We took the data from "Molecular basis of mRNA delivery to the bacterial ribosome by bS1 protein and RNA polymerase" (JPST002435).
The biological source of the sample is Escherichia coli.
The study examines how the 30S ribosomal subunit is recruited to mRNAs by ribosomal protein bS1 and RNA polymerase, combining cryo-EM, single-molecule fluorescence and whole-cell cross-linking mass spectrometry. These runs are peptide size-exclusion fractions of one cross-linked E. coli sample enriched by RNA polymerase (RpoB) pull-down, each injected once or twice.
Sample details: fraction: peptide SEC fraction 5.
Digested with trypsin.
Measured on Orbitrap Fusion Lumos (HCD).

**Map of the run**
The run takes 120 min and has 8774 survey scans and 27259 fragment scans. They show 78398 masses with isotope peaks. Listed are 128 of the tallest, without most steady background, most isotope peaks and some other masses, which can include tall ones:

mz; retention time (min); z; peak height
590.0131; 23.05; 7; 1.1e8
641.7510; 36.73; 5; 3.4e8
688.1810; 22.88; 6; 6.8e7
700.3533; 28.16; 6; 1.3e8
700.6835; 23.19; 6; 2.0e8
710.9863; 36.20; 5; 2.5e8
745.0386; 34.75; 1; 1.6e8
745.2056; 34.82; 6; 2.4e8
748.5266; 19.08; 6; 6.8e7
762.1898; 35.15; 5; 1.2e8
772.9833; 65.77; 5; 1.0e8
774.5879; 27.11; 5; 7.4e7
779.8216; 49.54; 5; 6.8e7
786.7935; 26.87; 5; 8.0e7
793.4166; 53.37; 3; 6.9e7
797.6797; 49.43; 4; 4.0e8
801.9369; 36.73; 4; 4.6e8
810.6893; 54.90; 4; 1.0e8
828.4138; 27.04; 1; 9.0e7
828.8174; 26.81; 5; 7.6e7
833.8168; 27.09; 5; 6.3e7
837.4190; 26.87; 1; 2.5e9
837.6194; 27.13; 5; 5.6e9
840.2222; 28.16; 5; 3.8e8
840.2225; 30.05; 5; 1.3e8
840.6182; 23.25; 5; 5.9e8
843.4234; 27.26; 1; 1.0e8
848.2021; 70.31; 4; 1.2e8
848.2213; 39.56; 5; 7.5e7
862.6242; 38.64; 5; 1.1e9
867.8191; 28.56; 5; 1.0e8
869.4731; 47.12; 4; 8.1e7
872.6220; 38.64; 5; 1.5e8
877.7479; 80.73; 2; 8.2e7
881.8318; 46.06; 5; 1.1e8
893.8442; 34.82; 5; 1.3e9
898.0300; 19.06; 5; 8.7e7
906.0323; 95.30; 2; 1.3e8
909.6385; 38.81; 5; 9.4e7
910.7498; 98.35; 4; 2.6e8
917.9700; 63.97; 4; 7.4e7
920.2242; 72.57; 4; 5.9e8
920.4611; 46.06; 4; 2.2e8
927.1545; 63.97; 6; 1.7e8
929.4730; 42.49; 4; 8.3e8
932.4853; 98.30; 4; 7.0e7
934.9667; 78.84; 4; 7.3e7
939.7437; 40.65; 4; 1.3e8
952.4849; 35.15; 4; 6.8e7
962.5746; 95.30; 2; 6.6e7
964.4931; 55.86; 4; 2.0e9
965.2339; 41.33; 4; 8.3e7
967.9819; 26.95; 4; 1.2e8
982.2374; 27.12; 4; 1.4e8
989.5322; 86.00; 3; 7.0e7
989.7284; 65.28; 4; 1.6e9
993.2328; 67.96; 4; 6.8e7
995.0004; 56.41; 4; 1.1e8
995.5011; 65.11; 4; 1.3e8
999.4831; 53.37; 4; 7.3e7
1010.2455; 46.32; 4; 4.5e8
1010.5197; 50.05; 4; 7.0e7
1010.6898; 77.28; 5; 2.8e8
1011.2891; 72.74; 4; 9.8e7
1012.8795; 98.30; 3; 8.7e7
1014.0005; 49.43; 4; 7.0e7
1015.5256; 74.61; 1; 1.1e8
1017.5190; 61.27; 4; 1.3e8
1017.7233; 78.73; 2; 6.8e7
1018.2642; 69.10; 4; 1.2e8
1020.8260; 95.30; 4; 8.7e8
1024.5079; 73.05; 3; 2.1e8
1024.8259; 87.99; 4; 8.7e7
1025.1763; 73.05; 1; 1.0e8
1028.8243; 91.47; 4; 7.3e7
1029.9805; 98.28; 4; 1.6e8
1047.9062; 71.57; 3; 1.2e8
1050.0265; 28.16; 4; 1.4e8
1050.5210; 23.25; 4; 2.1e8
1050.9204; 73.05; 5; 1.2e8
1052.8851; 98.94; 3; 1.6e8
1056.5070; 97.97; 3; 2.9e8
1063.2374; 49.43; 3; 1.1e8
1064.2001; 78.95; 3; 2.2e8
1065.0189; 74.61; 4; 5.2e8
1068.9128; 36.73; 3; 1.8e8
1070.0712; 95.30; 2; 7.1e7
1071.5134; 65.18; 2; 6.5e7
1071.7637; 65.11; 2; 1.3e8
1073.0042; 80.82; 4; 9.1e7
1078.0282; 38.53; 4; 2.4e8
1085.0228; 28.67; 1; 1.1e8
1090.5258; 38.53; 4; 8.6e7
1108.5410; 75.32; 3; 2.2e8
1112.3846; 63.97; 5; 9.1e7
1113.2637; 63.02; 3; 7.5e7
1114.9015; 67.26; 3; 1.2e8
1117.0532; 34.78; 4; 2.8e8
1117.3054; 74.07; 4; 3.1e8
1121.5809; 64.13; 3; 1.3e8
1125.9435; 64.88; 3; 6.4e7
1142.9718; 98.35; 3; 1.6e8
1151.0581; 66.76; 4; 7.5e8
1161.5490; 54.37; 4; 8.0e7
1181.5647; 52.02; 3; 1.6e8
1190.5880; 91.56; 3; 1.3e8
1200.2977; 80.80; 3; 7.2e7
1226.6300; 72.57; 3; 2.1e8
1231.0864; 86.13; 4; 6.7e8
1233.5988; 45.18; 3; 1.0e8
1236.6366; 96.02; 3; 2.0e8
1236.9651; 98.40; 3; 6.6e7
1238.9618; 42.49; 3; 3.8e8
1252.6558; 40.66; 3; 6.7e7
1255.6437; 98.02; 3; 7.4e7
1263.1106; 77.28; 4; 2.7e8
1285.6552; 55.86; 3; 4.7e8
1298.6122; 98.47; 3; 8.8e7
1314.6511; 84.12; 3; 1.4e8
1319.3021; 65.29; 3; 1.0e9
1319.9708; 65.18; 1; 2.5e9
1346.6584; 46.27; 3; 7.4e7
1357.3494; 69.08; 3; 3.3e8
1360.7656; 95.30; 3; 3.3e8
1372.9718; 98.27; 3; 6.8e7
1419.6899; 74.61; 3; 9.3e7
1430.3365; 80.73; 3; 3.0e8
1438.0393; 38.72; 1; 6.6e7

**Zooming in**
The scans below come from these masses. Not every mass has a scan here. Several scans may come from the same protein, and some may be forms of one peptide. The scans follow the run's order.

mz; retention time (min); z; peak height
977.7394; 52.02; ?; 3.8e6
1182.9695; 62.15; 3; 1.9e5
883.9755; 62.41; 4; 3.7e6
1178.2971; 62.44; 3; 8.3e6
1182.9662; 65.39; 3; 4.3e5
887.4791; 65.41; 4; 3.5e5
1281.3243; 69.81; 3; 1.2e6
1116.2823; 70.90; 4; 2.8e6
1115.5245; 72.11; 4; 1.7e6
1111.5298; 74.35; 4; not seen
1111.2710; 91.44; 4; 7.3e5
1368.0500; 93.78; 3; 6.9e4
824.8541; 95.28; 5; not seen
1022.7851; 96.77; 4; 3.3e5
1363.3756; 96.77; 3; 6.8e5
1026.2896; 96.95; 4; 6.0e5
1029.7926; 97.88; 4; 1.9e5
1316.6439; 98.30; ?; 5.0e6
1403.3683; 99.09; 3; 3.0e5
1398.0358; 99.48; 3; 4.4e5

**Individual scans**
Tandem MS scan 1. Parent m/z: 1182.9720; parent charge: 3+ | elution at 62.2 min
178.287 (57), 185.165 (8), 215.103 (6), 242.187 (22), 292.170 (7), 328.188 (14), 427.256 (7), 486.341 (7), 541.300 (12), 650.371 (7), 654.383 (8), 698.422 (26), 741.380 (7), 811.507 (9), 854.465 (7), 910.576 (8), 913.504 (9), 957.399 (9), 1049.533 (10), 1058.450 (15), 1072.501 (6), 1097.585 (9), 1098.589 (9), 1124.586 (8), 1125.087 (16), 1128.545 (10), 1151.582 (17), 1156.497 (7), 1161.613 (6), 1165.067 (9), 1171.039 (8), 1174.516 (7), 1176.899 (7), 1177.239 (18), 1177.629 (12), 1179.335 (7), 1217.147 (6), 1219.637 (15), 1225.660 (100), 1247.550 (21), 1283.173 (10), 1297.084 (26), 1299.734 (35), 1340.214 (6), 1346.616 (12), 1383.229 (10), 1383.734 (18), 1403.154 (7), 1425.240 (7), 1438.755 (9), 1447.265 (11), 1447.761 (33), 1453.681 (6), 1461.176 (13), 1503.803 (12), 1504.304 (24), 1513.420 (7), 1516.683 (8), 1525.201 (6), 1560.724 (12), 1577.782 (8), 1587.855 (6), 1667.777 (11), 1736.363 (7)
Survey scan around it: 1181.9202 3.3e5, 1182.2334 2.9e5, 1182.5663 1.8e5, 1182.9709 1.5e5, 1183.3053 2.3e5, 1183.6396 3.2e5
Candidate: E[Methyl]AVNLIQSLDPRPGQSIQTGEPEYVIPDVLVR
Est. probability: 0.40
Labelled peaks:
486.341  y4
698.422  y6
811.507  y7
910.576  y8
1299.734  y11
650.371  y11(2+)
1225.660  y22(2+)
1283.173  y23(2+)
1383.229  y25(2+)
1447.265  y26(2+)
1503.803  y27(2+)
215.103  b2
541.300  b5
654.383  b6
1097.585  b10
1124.586  b21(2+)
1425.240  b26(2+)
1217.147  y22-NH3(2+)
1438.755  y26-NH3(2+)
328.188  int. DVL
427.256  int. DVLV
1098.589  b10 iso1
1125.087  b21(2+) iso1
1383.734  y25(2+) iso1
1447.761  y26(2+) iso1
1504.304  y27(2+) iso1

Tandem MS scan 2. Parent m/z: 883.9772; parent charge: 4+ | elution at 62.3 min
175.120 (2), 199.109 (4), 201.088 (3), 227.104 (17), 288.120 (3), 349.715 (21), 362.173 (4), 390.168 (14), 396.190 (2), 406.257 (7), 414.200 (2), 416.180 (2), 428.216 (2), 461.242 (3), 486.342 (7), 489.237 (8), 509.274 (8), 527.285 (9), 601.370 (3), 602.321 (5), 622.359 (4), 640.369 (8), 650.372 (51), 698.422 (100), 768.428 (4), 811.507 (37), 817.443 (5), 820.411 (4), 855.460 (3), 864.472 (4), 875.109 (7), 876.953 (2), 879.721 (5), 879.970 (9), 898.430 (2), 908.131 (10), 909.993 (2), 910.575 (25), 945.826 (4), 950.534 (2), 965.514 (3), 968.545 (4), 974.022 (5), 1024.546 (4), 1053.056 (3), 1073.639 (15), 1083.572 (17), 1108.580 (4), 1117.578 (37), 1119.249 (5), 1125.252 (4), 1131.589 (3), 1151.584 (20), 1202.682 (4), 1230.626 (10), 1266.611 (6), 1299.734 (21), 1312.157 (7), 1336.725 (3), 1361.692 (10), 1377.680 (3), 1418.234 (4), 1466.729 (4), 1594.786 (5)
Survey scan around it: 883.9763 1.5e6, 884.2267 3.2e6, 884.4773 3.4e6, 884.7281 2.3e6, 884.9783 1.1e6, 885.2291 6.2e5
Candidate: EAVNLIQSLDPRPGQSIQTGEPEYVIPDVLVR
Est. probability: 0.99
Labelled peaks:
175.120  y1
486.342  y4
601.370  y5
698.422  y6
349.715  y6(2+)
811.507  y7
406.257  y7(2+)
910.575  y8
1073.639  y9
1202.682  y10
1299.734  y11
650.372  y11(2+)
817.443  y22(3+)
201.088  b2
414.200  b4
527.285  b5
640.369  b6
768.428  b7
855.460  b8
968.545  b9
1083.572  b10
1336.725  b12
909.993  b17(2+)
974.022  b18(2+)
1024.546  b19(2+)
1053.056  b20(2+)
1117.578  b21(2+)
1230.626  b23(2+)
1312.157  b24(2+)
1361.692  b25(2+)
1418.234  b26(2+)
396.190  b4-H2O
509.274  b5-H2O
622.359  b6-H2O
950.534  b9-H2O
965.514  b18-NH3(2+)
1108.580  b21-H2O(2+)
879.721  prec-NH3(4+)
199.109  int. EP-CO
227.104  int. EP
288.120  int. TGE
390.168  int. PEY
416.180  int. QTGE
489.237  int. PEYV
602.321  int. PEYVI
879.970  prec-NH3(4+) iso1

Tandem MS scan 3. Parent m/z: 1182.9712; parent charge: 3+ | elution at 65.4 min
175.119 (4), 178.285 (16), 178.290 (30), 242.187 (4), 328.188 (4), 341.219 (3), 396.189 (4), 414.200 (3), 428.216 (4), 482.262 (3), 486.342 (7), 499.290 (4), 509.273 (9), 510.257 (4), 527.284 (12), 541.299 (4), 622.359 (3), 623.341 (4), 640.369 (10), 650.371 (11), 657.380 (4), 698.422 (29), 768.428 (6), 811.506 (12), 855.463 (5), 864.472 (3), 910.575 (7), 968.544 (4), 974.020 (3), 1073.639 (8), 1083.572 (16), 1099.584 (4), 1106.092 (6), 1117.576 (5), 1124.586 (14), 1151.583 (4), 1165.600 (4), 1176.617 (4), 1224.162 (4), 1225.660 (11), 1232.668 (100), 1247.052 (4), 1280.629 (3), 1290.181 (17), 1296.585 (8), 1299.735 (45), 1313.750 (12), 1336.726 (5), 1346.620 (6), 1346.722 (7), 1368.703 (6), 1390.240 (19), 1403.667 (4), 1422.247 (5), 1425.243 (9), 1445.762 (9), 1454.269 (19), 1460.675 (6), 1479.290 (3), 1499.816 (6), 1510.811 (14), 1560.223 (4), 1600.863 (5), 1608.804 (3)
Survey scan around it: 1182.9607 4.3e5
Against scan 2, this peptide measures about 14.01 Da heavier. Recurring here: that scan's y1, y4, y6, y7, y8, y9, y11 and y11(2+). Moved by the same mass, divided by the ion's charge: scan 2's b21(2+) to 1124.586, b25(2+) to 1368.703, b26(2+) to 1425.243.
Candidate: EAVNLIQSLDPRPGQSIQTGE[Methyl]PEYVIPDVLVR
Est. probability: 0.85
Labelled peaks:
175.119  y1
486.342  y4
698.422  y6
811.506  y7
910.575  y8
1073.639  y9
1299.735  y11
650.371  y11(2+)
1499.816  y13
1600.863  y14
1106.092  y20(2+)
1232.668  y22(2+)
1290.181  y23(2+)
1346.722  y24(2+)
1390.240  y25(2+)
1454.269  y26(2+)
1510.811  y27(2+)
414.200  b4
527.284  b5
640.369  b6
768.428  b7
855.463  b8
968.544  b9
1083.572  b10
1336.726  b12
974.020  b18(2+)
1124.586  b21(2+)
1368.703  b25(2+)
1425.243  b26(2+)
1224.162  y22-NH3(2+)
1445.762  y26-NH3(2+)
396.189  b4-H2O
509.273  b5-H2O
510.257  b5-NH3
622.359  b6-H2O
623.341  b6-NH3
499.290  a5
328.188  int. DVL
341.219  int. NLI

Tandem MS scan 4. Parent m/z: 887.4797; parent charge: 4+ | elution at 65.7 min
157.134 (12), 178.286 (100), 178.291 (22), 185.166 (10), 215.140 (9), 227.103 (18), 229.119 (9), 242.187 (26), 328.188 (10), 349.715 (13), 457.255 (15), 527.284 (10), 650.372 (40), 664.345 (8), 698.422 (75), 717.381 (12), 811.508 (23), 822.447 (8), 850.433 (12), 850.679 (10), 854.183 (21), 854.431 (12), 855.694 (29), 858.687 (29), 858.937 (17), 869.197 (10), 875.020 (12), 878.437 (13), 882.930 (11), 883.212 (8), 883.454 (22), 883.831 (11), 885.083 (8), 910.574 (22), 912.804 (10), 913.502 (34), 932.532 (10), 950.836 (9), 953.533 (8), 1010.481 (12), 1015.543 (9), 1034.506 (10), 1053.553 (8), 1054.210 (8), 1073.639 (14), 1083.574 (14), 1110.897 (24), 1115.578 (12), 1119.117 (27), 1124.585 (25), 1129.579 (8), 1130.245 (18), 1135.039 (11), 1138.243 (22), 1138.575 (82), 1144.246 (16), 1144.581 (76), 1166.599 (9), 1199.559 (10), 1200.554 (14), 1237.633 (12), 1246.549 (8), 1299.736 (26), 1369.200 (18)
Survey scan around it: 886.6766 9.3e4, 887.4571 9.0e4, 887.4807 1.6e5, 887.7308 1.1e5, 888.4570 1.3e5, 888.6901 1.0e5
Candidate: EAVNLIQSLDPRPGQSIQTGE[Methyl]PEYVIPDVLVR
Est. probability: 0.20
Other contenders: EAVNLIQSLDPR[Methyl]PGQSIQTGEPEYVIPDVLVR (confidence 0.10)
These differ only in where the modification sits.
Labelled peaks for the first candidate:
698.422  y6
349.715  y6(2+)
811.508  y7
910.574  y8
1073.639  y9
1299.736  y11
650.372  y11(2+)
527.284  b5
1083.574  b10
1124.585  b21(2+)
1237.633  b23(2+)
1015.543  b19-H2O(2+)
1115.578  b21-H2O(2+)
328.188  int. DVL

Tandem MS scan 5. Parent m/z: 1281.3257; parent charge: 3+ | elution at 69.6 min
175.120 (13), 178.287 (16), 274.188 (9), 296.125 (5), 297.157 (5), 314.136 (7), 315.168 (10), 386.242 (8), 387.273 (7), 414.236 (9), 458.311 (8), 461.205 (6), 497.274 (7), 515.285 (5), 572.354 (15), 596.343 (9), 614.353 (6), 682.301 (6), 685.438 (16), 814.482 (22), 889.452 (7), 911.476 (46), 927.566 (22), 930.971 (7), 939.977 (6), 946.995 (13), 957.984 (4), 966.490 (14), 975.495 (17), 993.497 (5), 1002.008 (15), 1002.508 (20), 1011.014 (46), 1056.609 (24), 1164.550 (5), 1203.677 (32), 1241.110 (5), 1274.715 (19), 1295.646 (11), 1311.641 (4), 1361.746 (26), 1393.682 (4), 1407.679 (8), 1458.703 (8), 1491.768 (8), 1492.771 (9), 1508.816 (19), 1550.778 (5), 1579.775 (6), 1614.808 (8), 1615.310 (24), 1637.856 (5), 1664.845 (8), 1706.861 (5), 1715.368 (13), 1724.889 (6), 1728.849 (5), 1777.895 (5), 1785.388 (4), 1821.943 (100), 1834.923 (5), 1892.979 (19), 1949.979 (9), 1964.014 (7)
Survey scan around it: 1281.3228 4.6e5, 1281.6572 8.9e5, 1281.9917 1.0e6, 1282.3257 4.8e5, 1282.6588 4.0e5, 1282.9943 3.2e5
Candidate: LSNVTVGAGMVHEPVSQATAAPSEFSAFELELNALVR
Est. probability: 0.99
Labelled peaks:
175.120  y1
274.188  y2
387.273  y3
458.311  y4
572.354  y5
685.438  y6
814.482  y7
927.566  y8
1056.609  y9
1203.677  y10
1274.715  y11
1361.746  y12
1508.816  y13
1637.856  y14
1724.889  y15
1821.943  y16
911.476  y16(2+)
1892.979  y17
946.995  y17(2+)
1964.014  y18
1550.778  y29(2+)
1614.808  y31(2+)
315.168  b3
414.236  b4
515.285  b5
614.353  b6
1295.646  b13
1491.768  b15
1706.861  b17
1777.895  b18
889.452  b18(2+)
939.977  b19(2+)
1949.979  b20
975.495  b20(2+)
1011.014  b21(2+)
1241.110  b25(2+)
1393.682  b28(2+)
297.157  b3-H2O
497.274  b5-H2O
596.343  b6-H2O
930.971  b19-H2O(2+)
966.490  b20-H2O(2+)
1002.008  b21-H2O(2+)
1002.508  b21-NH3(2+)
1311.641  b27-NH3(2+)
386.242  a4
296.125  int. PSE-H2O
314.136  int. PSE
461.205  int. PSEF
1492.771  b15 iso1
1615.310  y31(2+) iso1

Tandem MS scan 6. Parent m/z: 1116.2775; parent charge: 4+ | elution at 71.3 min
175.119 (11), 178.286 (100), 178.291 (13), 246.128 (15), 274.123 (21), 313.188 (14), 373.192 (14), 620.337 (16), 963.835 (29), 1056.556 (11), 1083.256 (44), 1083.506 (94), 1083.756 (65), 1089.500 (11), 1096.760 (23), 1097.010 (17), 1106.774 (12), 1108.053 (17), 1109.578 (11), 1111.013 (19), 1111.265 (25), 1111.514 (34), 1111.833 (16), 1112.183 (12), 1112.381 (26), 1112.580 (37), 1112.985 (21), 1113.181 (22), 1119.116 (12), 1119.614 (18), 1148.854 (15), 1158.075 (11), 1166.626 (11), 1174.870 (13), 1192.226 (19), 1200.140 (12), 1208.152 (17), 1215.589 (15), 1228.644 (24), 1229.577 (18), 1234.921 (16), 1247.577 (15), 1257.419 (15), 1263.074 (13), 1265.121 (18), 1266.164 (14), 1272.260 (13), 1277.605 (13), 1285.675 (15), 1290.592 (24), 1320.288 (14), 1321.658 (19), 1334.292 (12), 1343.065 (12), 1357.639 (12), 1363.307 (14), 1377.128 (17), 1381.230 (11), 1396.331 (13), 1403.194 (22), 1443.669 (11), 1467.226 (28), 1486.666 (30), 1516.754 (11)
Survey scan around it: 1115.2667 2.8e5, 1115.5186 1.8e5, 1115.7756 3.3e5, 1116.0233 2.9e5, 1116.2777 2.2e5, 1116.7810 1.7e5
Candidate: unknown

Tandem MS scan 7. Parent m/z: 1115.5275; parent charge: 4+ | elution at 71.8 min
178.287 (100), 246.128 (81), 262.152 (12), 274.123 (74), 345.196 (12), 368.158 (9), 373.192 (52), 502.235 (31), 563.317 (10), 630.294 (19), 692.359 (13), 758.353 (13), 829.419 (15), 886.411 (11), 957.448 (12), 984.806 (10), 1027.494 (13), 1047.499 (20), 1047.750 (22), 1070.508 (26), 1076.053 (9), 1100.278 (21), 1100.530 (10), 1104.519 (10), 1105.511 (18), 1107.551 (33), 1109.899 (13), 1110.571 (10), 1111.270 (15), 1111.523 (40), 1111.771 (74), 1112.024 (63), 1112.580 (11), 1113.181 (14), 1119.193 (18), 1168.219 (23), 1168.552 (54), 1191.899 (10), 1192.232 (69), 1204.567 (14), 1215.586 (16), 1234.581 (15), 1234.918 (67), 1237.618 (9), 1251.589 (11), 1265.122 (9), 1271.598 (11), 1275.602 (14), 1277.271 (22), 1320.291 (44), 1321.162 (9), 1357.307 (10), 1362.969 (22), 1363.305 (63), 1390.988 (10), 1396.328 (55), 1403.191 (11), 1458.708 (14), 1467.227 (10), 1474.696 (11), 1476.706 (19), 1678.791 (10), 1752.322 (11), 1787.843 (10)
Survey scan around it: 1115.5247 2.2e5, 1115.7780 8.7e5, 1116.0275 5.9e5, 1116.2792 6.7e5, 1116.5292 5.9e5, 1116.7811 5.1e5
Candidate: C[Carbamidomethyl]IVEQQQAFFEQGEEYMKPMVLADIAQAVEM[Oxidation]HESTISR
Est. probability: 0.90
Labelled peaks:
262.152  y2
563.317  y5
692.359  y6
829.419  y7
1204.567  y10
1275.602  y11
1474.696  y13
1107.551  y20(2+)
1119.193  y29(3+)
1168.219  y30(3+)
1191.899  y31(3+)
1234.581  y32(3+)
1277.271  y33(3+)
1362.969  y35(3+)
274.123  b2
373.192  b3
502.235  b4
630.294  b5
758.353  b6
886.411  b7
957.448  b8
1104.519  b9
1251.589  b10
246.128  a2
345.196  a3
1111.270  prec-NH3(4+)
1111.523  prec-NH3(4+) iso1
1111.771  prec-NH3(4+) iso2
1112.024  prec-NH3(4+) iso3
1168.552  y30(3+) iso1
1363.305  y35(3+) iso1

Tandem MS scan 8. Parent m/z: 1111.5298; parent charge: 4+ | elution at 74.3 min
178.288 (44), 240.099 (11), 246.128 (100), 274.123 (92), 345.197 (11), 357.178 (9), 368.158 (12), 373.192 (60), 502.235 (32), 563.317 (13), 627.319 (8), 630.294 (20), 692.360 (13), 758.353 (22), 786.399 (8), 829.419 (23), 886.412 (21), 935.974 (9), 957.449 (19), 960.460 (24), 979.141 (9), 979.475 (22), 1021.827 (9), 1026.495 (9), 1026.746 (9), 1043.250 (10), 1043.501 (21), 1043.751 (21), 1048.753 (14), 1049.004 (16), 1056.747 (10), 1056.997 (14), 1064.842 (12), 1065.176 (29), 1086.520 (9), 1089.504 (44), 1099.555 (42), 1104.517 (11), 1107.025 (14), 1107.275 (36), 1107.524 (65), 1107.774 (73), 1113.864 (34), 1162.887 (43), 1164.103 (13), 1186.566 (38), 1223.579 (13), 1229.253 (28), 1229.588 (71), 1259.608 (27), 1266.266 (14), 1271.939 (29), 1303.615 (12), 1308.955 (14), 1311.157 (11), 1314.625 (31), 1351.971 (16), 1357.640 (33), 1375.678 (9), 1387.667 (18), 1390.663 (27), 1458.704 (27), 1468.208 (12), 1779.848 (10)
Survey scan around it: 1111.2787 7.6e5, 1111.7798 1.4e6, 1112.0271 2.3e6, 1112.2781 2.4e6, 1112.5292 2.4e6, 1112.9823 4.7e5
Compared with scan 7, the neutral mass is about 15.99 Da lighter. Shared peaks include that scan's b5, b6, b7, b8, b9, y5, y6 and y7. Shifted by that mass, divided by the ion's charge: that scan's y11 to 1259.608, y13 to 1458.704, y20(2+) to 1099.555, y29(3+) to 1113.864, y30(3+) to 1162.887.
Candidate: C[Carbamidomethyl]IVEQQQAFFEQGEEYMKPMVLADIAQAVEMHESTISR
Est. probability: 0.99
Labelled peaks:
563.317  y5
692.360  y6
829.419  y7
960.460  y8
1089.504  y9
1259.608  y11
1387.667  y12
1458.704  y13
786.399  y14(2+)
935.974  y17(2+)
1099.555  y20(2+)
1468.208  y26(2+)
979.141  y26(3+)
1021.827  y27(3+)
1064.842  y28(3+)
1113.864  y29(3+)
1162.887  y30(3+)
1186.566  y31(3+)
1229.253  y32(3+)
1271.939  y33(3+)
1314.625  y34(3+)
1357.640  y35(3+)
1390.663  y36(3+)
1043.250  y36(4+)
274.123  b2
373.192  b3
502.235  b4
630.294  b5
758.353  b6
886.412  b7
957.449  b8
1104.517  b9
246.128  a2
345.197  a3
1107.025  prec-H2O(4+)
1107.275  prec-NH3(4+)
357.178  int. VEQ
627.319  int. PMVLAD
979.475  y26(3+) iso1
1043.501  y36(4+) iso1
1043.751  y36(4+) iso2
1065.176  y28(3+) iso1
1107.524  prec-NH3(4+) iso1
1107.774  prec-NH3(4+) iso2
1229.588  y32(3+) iso1

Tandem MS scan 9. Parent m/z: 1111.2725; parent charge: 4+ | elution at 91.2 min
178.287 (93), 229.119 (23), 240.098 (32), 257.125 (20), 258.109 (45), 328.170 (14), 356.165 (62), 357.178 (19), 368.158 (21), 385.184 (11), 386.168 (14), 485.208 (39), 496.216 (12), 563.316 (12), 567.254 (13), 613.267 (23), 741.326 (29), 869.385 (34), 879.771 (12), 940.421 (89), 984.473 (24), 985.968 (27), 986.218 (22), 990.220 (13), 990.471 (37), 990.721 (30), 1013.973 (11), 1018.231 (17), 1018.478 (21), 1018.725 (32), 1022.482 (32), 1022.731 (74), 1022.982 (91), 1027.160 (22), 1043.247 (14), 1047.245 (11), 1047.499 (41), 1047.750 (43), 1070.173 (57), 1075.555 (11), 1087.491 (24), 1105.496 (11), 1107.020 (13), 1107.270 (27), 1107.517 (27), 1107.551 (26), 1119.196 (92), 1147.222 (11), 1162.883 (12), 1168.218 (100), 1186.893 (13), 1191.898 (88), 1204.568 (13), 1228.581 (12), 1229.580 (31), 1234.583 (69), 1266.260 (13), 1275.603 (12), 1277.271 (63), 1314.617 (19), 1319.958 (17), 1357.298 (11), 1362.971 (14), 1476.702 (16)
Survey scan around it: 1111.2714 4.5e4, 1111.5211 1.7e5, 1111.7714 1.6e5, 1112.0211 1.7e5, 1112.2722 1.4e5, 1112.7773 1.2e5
Candidate: C[Pyro-carbamidomethyl]IVEQQQAFFEQGEEYMKPMVLADIAQAVEM[Oxidation]HESTISR
Est. probability: 0.35
Labelled peaks:
563.316  y5
1105.496  y9
1204.568  y10
1275.603  y11
1107.551  y20(2+)
984.473  y26(3+)
1027.160  y27(3+)
1070.173  y28(3+)
1119.196  y29(3+)
1168.218  y30(3+)
1191.898  y31(3+)
1234.583  y32(3+)
1277.271  y33(3+)
1319.958  y34(3+)
1362.971  y35(3+)
1022.482  y35(4+)
1047.245  y36(4+)
356.165  b3
485.208  b4
613.267  b5
741.326  b6
869.385  b7
940.421  b8
1087.491  b9
1075.555  y20-CH4SO(2+)
328.170  a3
1107.020  prec-NH3(4+)
229.119  int. VE
240.098  int. EQ-H2O
257.125  int. QQ
258.109  int. EQ
357.178  int. VEQ
368.158  int. EQQ-H2O
385.184  int. QQQ
386.168  int. EQQ
1022.731  y35(4+) iso1
1022.982  y35(4+) iso2
1047.499  y36(4+) iso1
1047.750  y36(4+) iso2
1107.270  prec-NH3(4+) iso1
1107.517  prec-NH3(4+) iso2

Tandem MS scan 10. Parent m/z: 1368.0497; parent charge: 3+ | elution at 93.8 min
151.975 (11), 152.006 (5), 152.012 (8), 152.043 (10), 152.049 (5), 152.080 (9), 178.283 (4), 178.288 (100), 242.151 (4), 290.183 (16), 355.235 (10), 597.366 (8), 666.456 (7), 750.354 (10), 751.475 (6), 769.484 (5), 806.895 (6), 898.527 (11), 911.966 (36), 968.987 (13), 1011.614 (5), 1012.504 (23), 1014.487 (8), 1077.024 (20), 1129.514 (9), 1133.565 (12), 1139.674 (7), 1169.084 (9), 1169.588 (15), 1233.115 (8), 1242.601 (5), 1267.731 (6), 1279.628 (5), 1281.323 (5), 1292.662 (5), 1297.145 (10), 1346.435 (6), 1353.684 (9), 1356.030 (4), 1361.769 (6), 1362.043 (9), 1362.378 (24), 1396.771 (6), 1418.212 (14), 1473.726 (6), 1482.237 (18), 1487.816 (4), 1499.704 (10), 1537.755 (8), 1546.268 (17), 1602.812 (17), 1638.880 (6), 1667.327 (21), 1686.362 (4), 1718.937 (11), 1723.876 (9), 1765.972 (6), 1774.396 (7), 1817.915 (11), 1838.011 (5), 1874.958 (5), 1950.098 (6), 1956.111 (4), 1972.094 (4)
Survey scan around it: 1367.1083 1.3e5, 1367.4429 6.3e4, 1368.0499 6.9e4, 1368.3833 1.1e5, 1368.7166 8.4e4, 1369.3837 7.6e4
Candidate: LLQLSTLELQQELQQALESNPLLEQIDTHEEIDTR[Methyl]
Est. probability: 0.65
Other contenders: LLQLSTLELQQELQQALESNPLLEQIDTHE[Methyl]EIDTR (confidence 0.10); LLQLSTLELQQELQQALESNPLLEQIDTHEE[Methyl]IDTR (confidence 0.10)
These differ only in where the modification sits.
Labelled peaks for the first candidate:
290.183  y2
1014.487  y8
1129.514  y9
1242.601  y10
1499.704  y12
750.354  y12(2+)
806.895  y13(2+)
911.966  y15(2+)
968.987  y16(2+)
1012.504  y17(2+)
1077.024  y18(2+)
1133.565  y19(2+)
1169.084  y20(2+)
1233.115  y21(2+)
1297.145  y22(2+)
1353.684  y23(2+)
1418.212  y24(2+)
1482.237  y25(2+)
1546.268  y26(2+)
1602.812  y27(2+)
1667.327  y28(2+)
1723.876  y29(2+)
1774.396  y30(2+)
1817.915  y31(2+)
1292.662  y33(3+)
355.235  b3
769.484  b7
898.527  b8
1011.614  b9
1139.674  b10
1267.731  b11
1396.771  b12
1765.972  b15
1950.098  b17
1473.726  y25-NH3(2+)
1537.755  y26-NH3(2+)
751.475  b7-H2O
1362.043  prec-H2O(3+)
1362.378  prec-NH3(3+)
242.151  int. LQ
1169.588  y20(2+) iso1

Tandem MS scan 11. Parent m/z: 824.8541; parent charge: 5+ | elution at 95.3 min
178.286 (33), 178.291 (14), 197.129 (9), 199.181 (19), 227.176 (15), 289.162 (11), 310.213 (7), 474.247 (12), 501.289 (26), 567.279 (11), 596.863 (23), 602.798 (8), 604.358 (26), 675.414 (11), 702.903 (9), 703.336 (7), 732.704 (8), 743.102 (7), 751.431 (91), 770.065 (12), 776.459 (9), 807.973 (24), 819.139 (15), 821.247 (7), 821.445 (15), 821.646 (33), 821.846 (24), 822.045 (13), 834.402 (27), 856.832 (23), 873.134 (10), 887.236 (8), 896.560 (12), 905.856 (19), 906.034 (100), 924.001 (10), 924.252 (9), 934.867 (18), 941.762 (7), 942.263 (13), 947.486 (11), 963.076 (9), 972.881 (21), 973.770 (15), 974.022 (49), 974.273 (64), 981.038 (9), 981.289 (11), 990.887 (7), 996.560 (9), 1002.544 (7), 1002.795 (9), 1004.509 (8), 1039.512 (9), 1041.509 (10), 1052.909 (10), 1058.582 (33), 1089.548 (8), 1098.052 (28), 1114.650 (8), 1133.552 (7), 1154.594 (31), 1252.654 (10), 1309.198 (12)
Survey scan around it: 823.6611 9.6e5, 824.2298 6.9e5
Candidate: AEYKDNLLGEANSFLEVLEQVSHLAPLDKPVLIIGER
Est. probability: 0.90
Labelled peaks:
896.560  y8
675.414  y12(2+)
743.102  y20(3+)
819.139  y22(3+)
856.832  y23(3+)
905.856  y24(3+)
934.867  y25(3+)
972.881  y26(3+)
996.560  y27(3+)
1058.582  y29(3+)
834.402  b7
947.486  b8
474.247  b8(2+)
1004.509  b9
1133.552  b10
567.279  b10(2+)
602.798  b11(2+)
703.336  b13(2+)
821.247  prec-H2O(5+)
821.445  prec-NH3(5+)
310.213  int. PVL
821.646  prec-NH3(5+) iso1
821.846  prec-NH3(5+) iso2
822.045  prec-NH3(5+) iso3

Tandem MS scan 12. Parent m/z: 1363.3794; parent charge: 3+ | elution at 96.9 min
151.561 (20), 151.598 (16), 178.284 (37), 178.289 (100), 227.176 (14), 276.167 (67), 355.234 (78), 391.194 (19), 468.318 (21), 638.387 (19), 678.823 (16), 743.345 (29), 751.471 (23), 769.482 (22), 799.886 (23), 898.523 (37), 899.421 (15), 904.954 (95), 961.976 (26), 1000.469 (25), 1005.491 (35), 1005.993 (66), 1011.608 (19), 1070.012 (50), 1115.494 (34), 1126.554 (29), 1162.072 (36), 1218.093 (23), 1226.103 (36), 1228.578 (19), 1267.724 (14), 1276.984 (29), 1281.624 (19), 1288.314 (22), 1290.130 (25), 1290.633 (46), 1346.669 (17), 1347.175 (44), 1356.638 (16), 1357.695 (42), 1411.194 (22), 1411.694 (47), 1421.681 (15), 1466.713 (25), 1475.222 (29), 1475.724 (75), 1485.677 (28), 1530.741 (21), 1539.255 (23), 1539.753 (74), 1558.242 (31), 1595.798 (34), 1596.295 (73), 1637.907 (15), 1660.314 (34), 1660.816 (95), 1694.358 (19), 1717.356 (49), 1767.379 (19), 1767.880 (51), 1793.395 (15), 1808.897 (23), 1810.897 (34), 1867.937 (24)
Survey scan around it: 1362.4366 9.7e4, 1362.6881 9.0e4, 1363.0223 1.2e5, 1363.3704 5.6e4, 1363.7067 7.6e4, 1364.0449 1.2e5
Candidate: LLQLSTLELQQELQQALESNPLLEQIDTHEEIDTR
Est. probability: 0.99
Labelled peaks:
276.167  y2
391.194  y3
899.421  y7
1000.469  y8
1115.494  y9
1228.578  y10
1356.638  y11
678.823  y11(2+)
1485.677  y12
743.345  y12(2+)
799.886  y13(2+)
1808.897  y15
904.954  y15(2+)
961.976  y16(2+)
1005.491  y17(2+)
1070.012  y18(2+)
1126.554  y19(2+)
1162.072  y20(2+)
1226.103  y21(2+)
1290.130  y22(2+)
1346.669  y23(2+)
1411.194  y24(2+)
1475.222  y25(2+)
1539.255  y26(2+)
1595.798  y27(2+)
1660.314  y28(2+)
1767.379  y30(2+)
1810.897  y31(2+)
227.176  b2
355.234  b3
468.318  b4
769.482  b7
898.523  b8
1011.608  b9
1267.724  b11
1637.907  b14
1281.624  y22-NH3(2+)
1466.713  y25-NH3(2+)
1530.741  y26-NH3(2+)
638.387  b6-H2O
751.471  b7-H2O
1357.695  prec-NH3(3+)
1005.993  y17(2+) iso1
1290.633  y22(2+) iso1
1347.175  y23(2+) iso1
1411.694  y24(2+) iso1
1475.724  y25(2+) iso1
1539.753  y26(2+) iso1
1596.295  y27(2+) iso1
1660.816  y28(2+) iso1
1767.880  y30(2+) iso1

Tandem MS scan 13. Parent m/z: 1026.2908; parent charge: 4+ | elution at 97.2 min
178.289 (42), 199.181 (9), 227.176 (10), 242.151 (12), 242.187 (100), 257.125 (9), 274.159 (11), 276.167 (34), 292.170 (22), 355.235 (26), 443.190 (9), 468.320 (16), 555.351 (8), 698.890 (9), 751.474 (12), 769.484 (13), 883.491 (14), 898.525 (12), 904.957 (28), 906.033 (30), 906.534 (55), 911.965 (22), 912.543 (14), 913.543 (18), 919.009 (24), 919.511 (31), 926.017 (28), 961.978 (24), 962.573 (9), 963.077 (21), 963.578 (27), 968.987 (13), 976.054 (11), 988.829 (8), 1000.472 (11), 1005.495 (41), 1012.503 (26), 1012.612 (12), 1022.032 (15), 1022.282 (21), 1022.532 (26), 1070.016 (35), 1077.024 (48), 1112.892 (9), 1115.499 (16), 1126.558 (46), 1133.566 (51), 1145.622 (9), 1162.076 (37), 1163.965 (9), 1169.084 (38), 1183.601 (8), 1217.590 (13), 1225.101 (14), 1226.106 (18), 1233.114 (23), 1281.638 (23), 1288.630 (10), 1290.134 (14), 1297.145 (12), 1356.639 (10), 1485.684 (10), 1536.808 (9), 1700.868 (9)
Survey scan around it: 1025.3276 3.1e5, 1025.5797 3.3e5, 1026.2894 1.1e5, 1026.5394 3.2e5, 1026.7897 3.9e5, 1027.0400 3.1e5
Against scan 12, this peptide measures about 14.02 Da heavier. Recurring here: that scan's y2, y8, y9, y11, y12, y15(2+), y16(2+) and y17(2+). Shifted by that mass, divided by the ion's charge: scan 12's y18(2+) to 1077.024, y19(2+) to 1133.566, y20(2+) to 1169.084, y21(2+) to 1233.114, y22(2+) to 1297.145.
Candidate: LLQLSTLELQQELQQALE[Methyl]SNPLLEQIDTHEEIDTR
Est. probability: 0.65
Other contenders: LLQLSTLE[Methyl]LQQELQQALESNPLLEQIDTHEEIDTR (confidence 0.05)
These differ only in where the modification sits.
Labelled peaks for the first candidate:
276.167  y2
1000.472  y8
1115.499  y9
1356.639  y11
1485.684  y12
904.957  y15(2+)
961.978  y16(2+)
1005.495  y17(2+)
1077.024  y18(2+)
1133.566  y19(2+)
1169.084  y20(2+)
1233.114  y21(2+)
1297.145  y22(2+)
227.176  b2
355.235  b3
468.320  b4
555.351  b5
769.484  b7
898.525  b8
1288.630  y22-NH3(2+)
751.474  b7-H2O
199.181  a2
1022.032  prec-NH3(4+)
1022.282  prec-NH3(4+) iso1
1022.532  prec-NH3(4+) iso2

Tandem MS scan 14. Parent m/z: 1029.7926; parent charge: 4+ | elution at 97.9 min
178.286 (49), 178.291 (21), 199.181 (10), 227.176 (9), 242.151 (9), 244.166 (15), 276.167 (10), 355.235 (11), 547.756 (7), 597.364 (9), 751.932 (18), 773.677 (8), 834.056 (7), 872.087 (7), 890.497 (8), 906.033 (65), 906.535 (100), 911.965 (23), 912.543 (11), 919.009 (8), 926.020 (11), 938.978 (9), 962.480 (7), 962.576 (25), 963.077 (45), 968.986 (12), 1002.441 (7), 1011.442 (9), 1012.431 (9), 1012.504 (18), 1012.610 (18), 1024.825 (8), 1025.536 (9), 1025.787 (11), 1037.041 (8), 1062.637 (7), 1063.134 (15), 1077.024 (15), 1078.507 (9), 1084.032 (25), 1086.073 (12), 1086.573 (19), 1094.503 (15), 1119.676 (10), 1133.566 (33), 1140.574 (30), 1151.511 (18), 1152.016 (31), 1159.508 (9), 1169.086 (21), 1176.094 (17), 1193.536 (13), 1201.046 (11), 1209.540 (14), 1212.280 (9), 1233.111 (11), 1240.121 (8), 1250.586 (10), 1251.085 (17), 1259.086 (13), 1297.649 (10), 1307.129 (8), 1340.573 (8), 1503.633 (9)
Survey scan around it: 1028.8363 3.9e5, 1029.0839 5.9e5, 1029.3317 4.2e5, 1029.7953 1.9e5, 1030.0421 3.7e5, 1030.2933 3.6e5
Candidate: LLQLSTLE[Methyl]LQQELQQALESNPLLEQIDTHE[Methyl]EIDTR
Est. probability: 0.10
Other contenders: LLQLSTLE[Methyl]LQQELQQALESNPLLEQIDTHEE[Methyl]IDTR (confidence 0.10); LLQLSTLE[Methyl]LQQELQQALESNPLLE[Methyl]QIDTHEEIDTR (confidence 0.10)
These differ only in where the modification sits.
Labelled peaks for the first candidate:
276.167  y2
911.965  y15(2+)
968.986  y16(2+)
1012.504  y17(2+)
1077.024  y18(2+)
1133.566  y19(2+)
1169.086  y20(2+)
1233.111  y21(2+)
227.176  b2
355.235  b3
912.543  b8
199.181  a2
1025.536  prec-NH3(4+)
1025.787  prec-NH3(4+) iso1

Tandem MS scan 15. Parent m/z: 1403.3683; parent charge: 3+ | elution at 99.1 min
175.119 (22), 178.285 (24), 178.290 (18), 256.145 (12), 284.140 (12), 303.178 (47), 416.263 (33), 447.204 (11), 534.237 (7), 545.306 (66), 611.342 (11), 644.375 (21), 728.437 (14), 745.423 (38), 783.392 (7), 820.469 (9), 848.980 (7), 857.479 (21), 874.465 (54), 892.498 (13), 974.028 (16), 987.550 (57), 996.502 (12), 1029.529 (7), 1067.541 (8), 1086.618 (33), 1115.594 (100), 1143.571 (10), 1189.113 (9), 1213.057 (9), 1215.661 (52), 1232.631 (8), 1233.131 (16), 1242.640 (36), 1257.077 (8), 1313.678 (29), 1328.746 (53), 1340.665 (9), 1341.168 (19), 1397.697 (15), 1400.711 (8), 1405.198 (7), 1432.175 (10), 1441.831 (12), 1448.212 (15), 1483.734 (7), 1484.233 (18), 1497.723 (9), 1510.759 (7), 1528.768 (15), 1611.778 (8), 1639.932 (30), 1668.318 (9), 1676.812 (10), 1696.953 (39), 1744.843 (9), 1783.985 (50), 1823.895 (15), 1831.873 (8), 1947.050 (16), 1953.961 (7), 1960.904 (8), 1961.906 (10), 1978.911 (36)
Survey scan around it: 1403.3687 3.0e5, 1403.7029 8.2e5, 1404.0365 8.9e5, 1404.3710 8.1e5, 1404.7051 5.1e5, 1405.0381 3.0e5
Candidate: FVPLSALEGDNVASQSESM[Oxidation]PWYSGPTLLEVLETVEIQR
Est. probability: 0.99
Labelled peaks:
175.119  y1
303.178  y2
416.263  y3
545.306  y4
644.375  y5
745.423  y6
874.465  y7
987.550  y8
1086.618  y9
1215.661  y10
1328.746  y11
1441.831  y12
1639.932  y14
820.469  y14(2+)
1696.953  y15
848.980  y15(2+)
1783.985  y16
892.498  y16(2+)
1947.050  y17
974.028  y17(2+)
1115.594  y19(2+)
1189.113  y20(2+)
1232.631  y21(2+)
1340.665  y23(2+)
1448.212  y25(2+)
1483.734  y26(2+)
728.437  b7
857.479  b8
1029.529  b10
1143.571  b11
1242.640  b12
1313.678  b13
1400.711  b14
1528.768  b15
1744.843  b17
1831.873  b18
1978.911  b19
1823.895  y33-H2O(2+)
1510.759  b15-H2O
1960.904  b19-H2O
1397.697  prec-NH3(3+)
256.145  int. PW-CO
284.140  int. PW
447.204  int. PWY
534.237  int. PWYS
611.342  int. PLSALE
1233.131  y21(2+) iso1
1341.168  y23(2+) iso1
1484.233  y26(2+) iso1
1961.906  b19-H2O iso1

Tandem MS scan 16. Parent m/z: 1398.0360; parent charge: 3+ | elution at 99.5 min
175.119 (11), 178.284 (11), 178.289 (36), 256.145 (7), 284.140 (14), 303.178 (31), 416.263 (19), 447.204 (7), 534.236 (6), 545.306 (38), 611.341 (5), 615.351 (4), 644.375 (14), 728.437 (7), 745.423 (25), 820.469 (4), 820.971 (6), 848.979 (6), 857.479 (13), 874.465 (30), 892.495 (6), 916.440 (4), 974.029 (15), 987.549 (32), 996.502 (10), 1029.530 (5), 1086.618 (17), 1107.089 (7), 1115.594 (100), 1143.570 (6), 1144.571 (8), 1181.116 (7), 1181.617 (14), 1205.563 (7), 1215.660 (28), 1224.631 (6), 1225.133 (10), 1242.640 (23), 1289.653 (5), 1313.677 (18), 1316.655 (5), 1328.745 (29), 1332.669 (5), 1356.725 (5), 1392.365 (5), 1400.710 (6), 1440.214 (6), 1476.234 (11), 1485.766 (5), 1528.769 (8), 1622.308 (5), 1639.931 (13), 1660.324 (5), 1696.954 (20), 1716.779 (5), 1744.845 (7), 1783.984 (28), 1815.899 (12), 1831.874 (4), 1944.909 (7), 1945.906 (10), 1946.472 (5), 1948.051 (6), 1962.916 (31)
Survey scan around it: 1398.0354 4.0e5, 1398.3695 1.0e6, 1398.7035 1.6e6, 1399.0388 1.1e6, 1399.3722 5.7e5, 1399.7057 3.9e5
Compared with scan 15, the neutral mass is about 16.00 Da lighter. The peaks in common include scan 15's y14, y14(2+), y15, y15(2+), y16, y16(2+), y17(2+) and y19(2+). Shifted by that mass, divided by the ion's charge: that scan's b19 to 1962.916, y20(2+) to 1181.116, y21(2+) to 1224.631, y23(2+) to 1332.669, y25(2+) to 1440.214.
Candidate: FVPLSALEGDNVASQSESMPWYSGPTLLEVLETVEIQR
Est. probability: 0.99
Labelled peaks:
175.119  y1
303.178  y2
416.263  y3
545.306  y4
644.375  y5
745.423  y6
874.465  y7
987.549  y8
1086.618  y9
1215.660  y10
1328.745  y11
1639.931  y14
820.469  y14(2+)
1696.954  y15
848.979  y15(2+)
1783.984  y16
892.495  y16(2+)
974.029  y17(2+)
1115.594  y19(2+)
1181.116  y20(2+)
1224.631  y21(2+)
1332.669  y23(2+)
1440.214  y25(2+)
615.351  b6
728.437  b7
857.479  b8
1029.530  b10
1143.570  b11
1242.640  b12
1313.677  b13
1400.710  b14
1528.769  b15
1744.845  b17
1831.874  b18
1962.916  b19
1107.089  y19-NH3(2+)
1815.899  y33-H2O(2+)
1944.909  b19-H2O
1945.906  b19-NH3
1392.365  prec-NH3(3+)
256.145  int. PW-CO
284.140  int. PW
447.204  int. PWY
534.236  int. PWYS
611.341  int. PLSALE
820.971  y14(2+) iso1
1181.617  y20(2+) iso1
1225.133  y21(2+) iso1

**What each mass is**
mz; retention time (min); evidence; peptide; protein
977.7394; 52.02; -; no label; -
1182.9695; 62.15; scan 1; E[Methyl]AVNLIQSLDPRPGQSIQTGEPEYVIPDVLVR (only a guess); rpoN, if the peptide is right
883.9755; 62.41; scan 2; EAVNLIQSLDPRPGQSIQTGEPEYVIPDVLVR; rpoN
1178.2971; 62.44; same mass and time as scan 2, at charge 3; EAVNLIQSLDPRPGQSIQTGEPEYVIPDVLVR; rpoN
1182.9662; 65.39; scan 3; EAVNLIQSLDPRPGQSIQTGE[Methyl]PEYVIPDVLVR; rpoN
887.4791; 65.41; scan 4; EAVNLIQSLDPRPGQSIQTGE[Methyl]PEYVIPDVLVR (only a guess); rpoN, if the peptide is right
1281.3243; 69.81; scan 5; LSNVTVGAGMVHEPVSQATAAPSEFSAFELELNALVR; cysN
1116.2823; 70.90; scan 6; no label; -
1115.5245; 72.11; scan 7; C[Carbamidomethyl]IVEQQQAFFEQGEEYMKPMVLADIAQAVEM[Oxidation]HESTISR; rpoN
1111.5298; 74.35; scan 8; C[Carbamidomethyl]IVEQQQAFFEQGEEYMKPMVLADIAQAVEMHESTISR; rpoN
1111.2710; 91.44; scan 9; C[Pyro-carbamidomethyl]IVEQQQAFFEQGEEYMKPMVLADIAQAVEM[Oxidation]HESTISR (only a guess); rpoN, if the peptide is right
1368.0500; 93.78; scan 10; LLQLSTLELQQELQQALESNPLLEQIDTHEEIDTR[Methyl] (site uncertain); rpoN
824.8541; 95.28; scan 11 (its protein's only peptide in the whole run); AEYKDNLLGEANSFLEVLEQVSHLAPLDKPVLIIGER; pspF (rests on one peptide)
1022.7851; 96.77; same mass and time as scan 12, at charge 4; LLQLSTLELQQELQQALESNPLLEQIDTHEEIDTR; rpoN
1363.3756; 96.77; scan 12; LLQLSTLELQQELQQALESNPLLEQIDTHEEIDTR; rpoN
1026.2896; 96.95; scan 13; LLQLSTLELQQELQQALE[Methyl]SNPLLEQIDTHEEIDTR (uncertain); rpoN, if the peptide is right
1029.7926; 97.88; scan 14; LLQLSTLE[Methyl]LQQELQQALESNPLLEQIDTHE[Methyl]EIDTR (only a guess); rpoN, if the peptide is right
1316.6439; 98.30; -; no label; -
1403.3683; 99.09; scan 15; FVPLSALEGDNVASQSESM[Oxidation]PWYSGPTLLEVLETVEIQR; cysN
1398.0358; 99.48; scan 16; FVPLSALEGDNVASQSESMPWYSGPTLLEVLETVEIQR; cysN

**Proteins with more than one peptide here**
- Scans 2, 3, 7, 8, 10 and 12: 3 peptides of RNA polymerase sigma-54 factor (rpoN, P24255). These scans cover residues 25-59, 248-279 and 346-383 of its 477 residues. Scans 1, 4, 9, 13 and 14 may belong here too.
- Scans 5, 15 and 16: 2 peptides of Sulfate adenylyltransferase subunit 1 (cysN, Q8X7X7). These scans cover residues 202-239 and 424-460 of its 475 residues.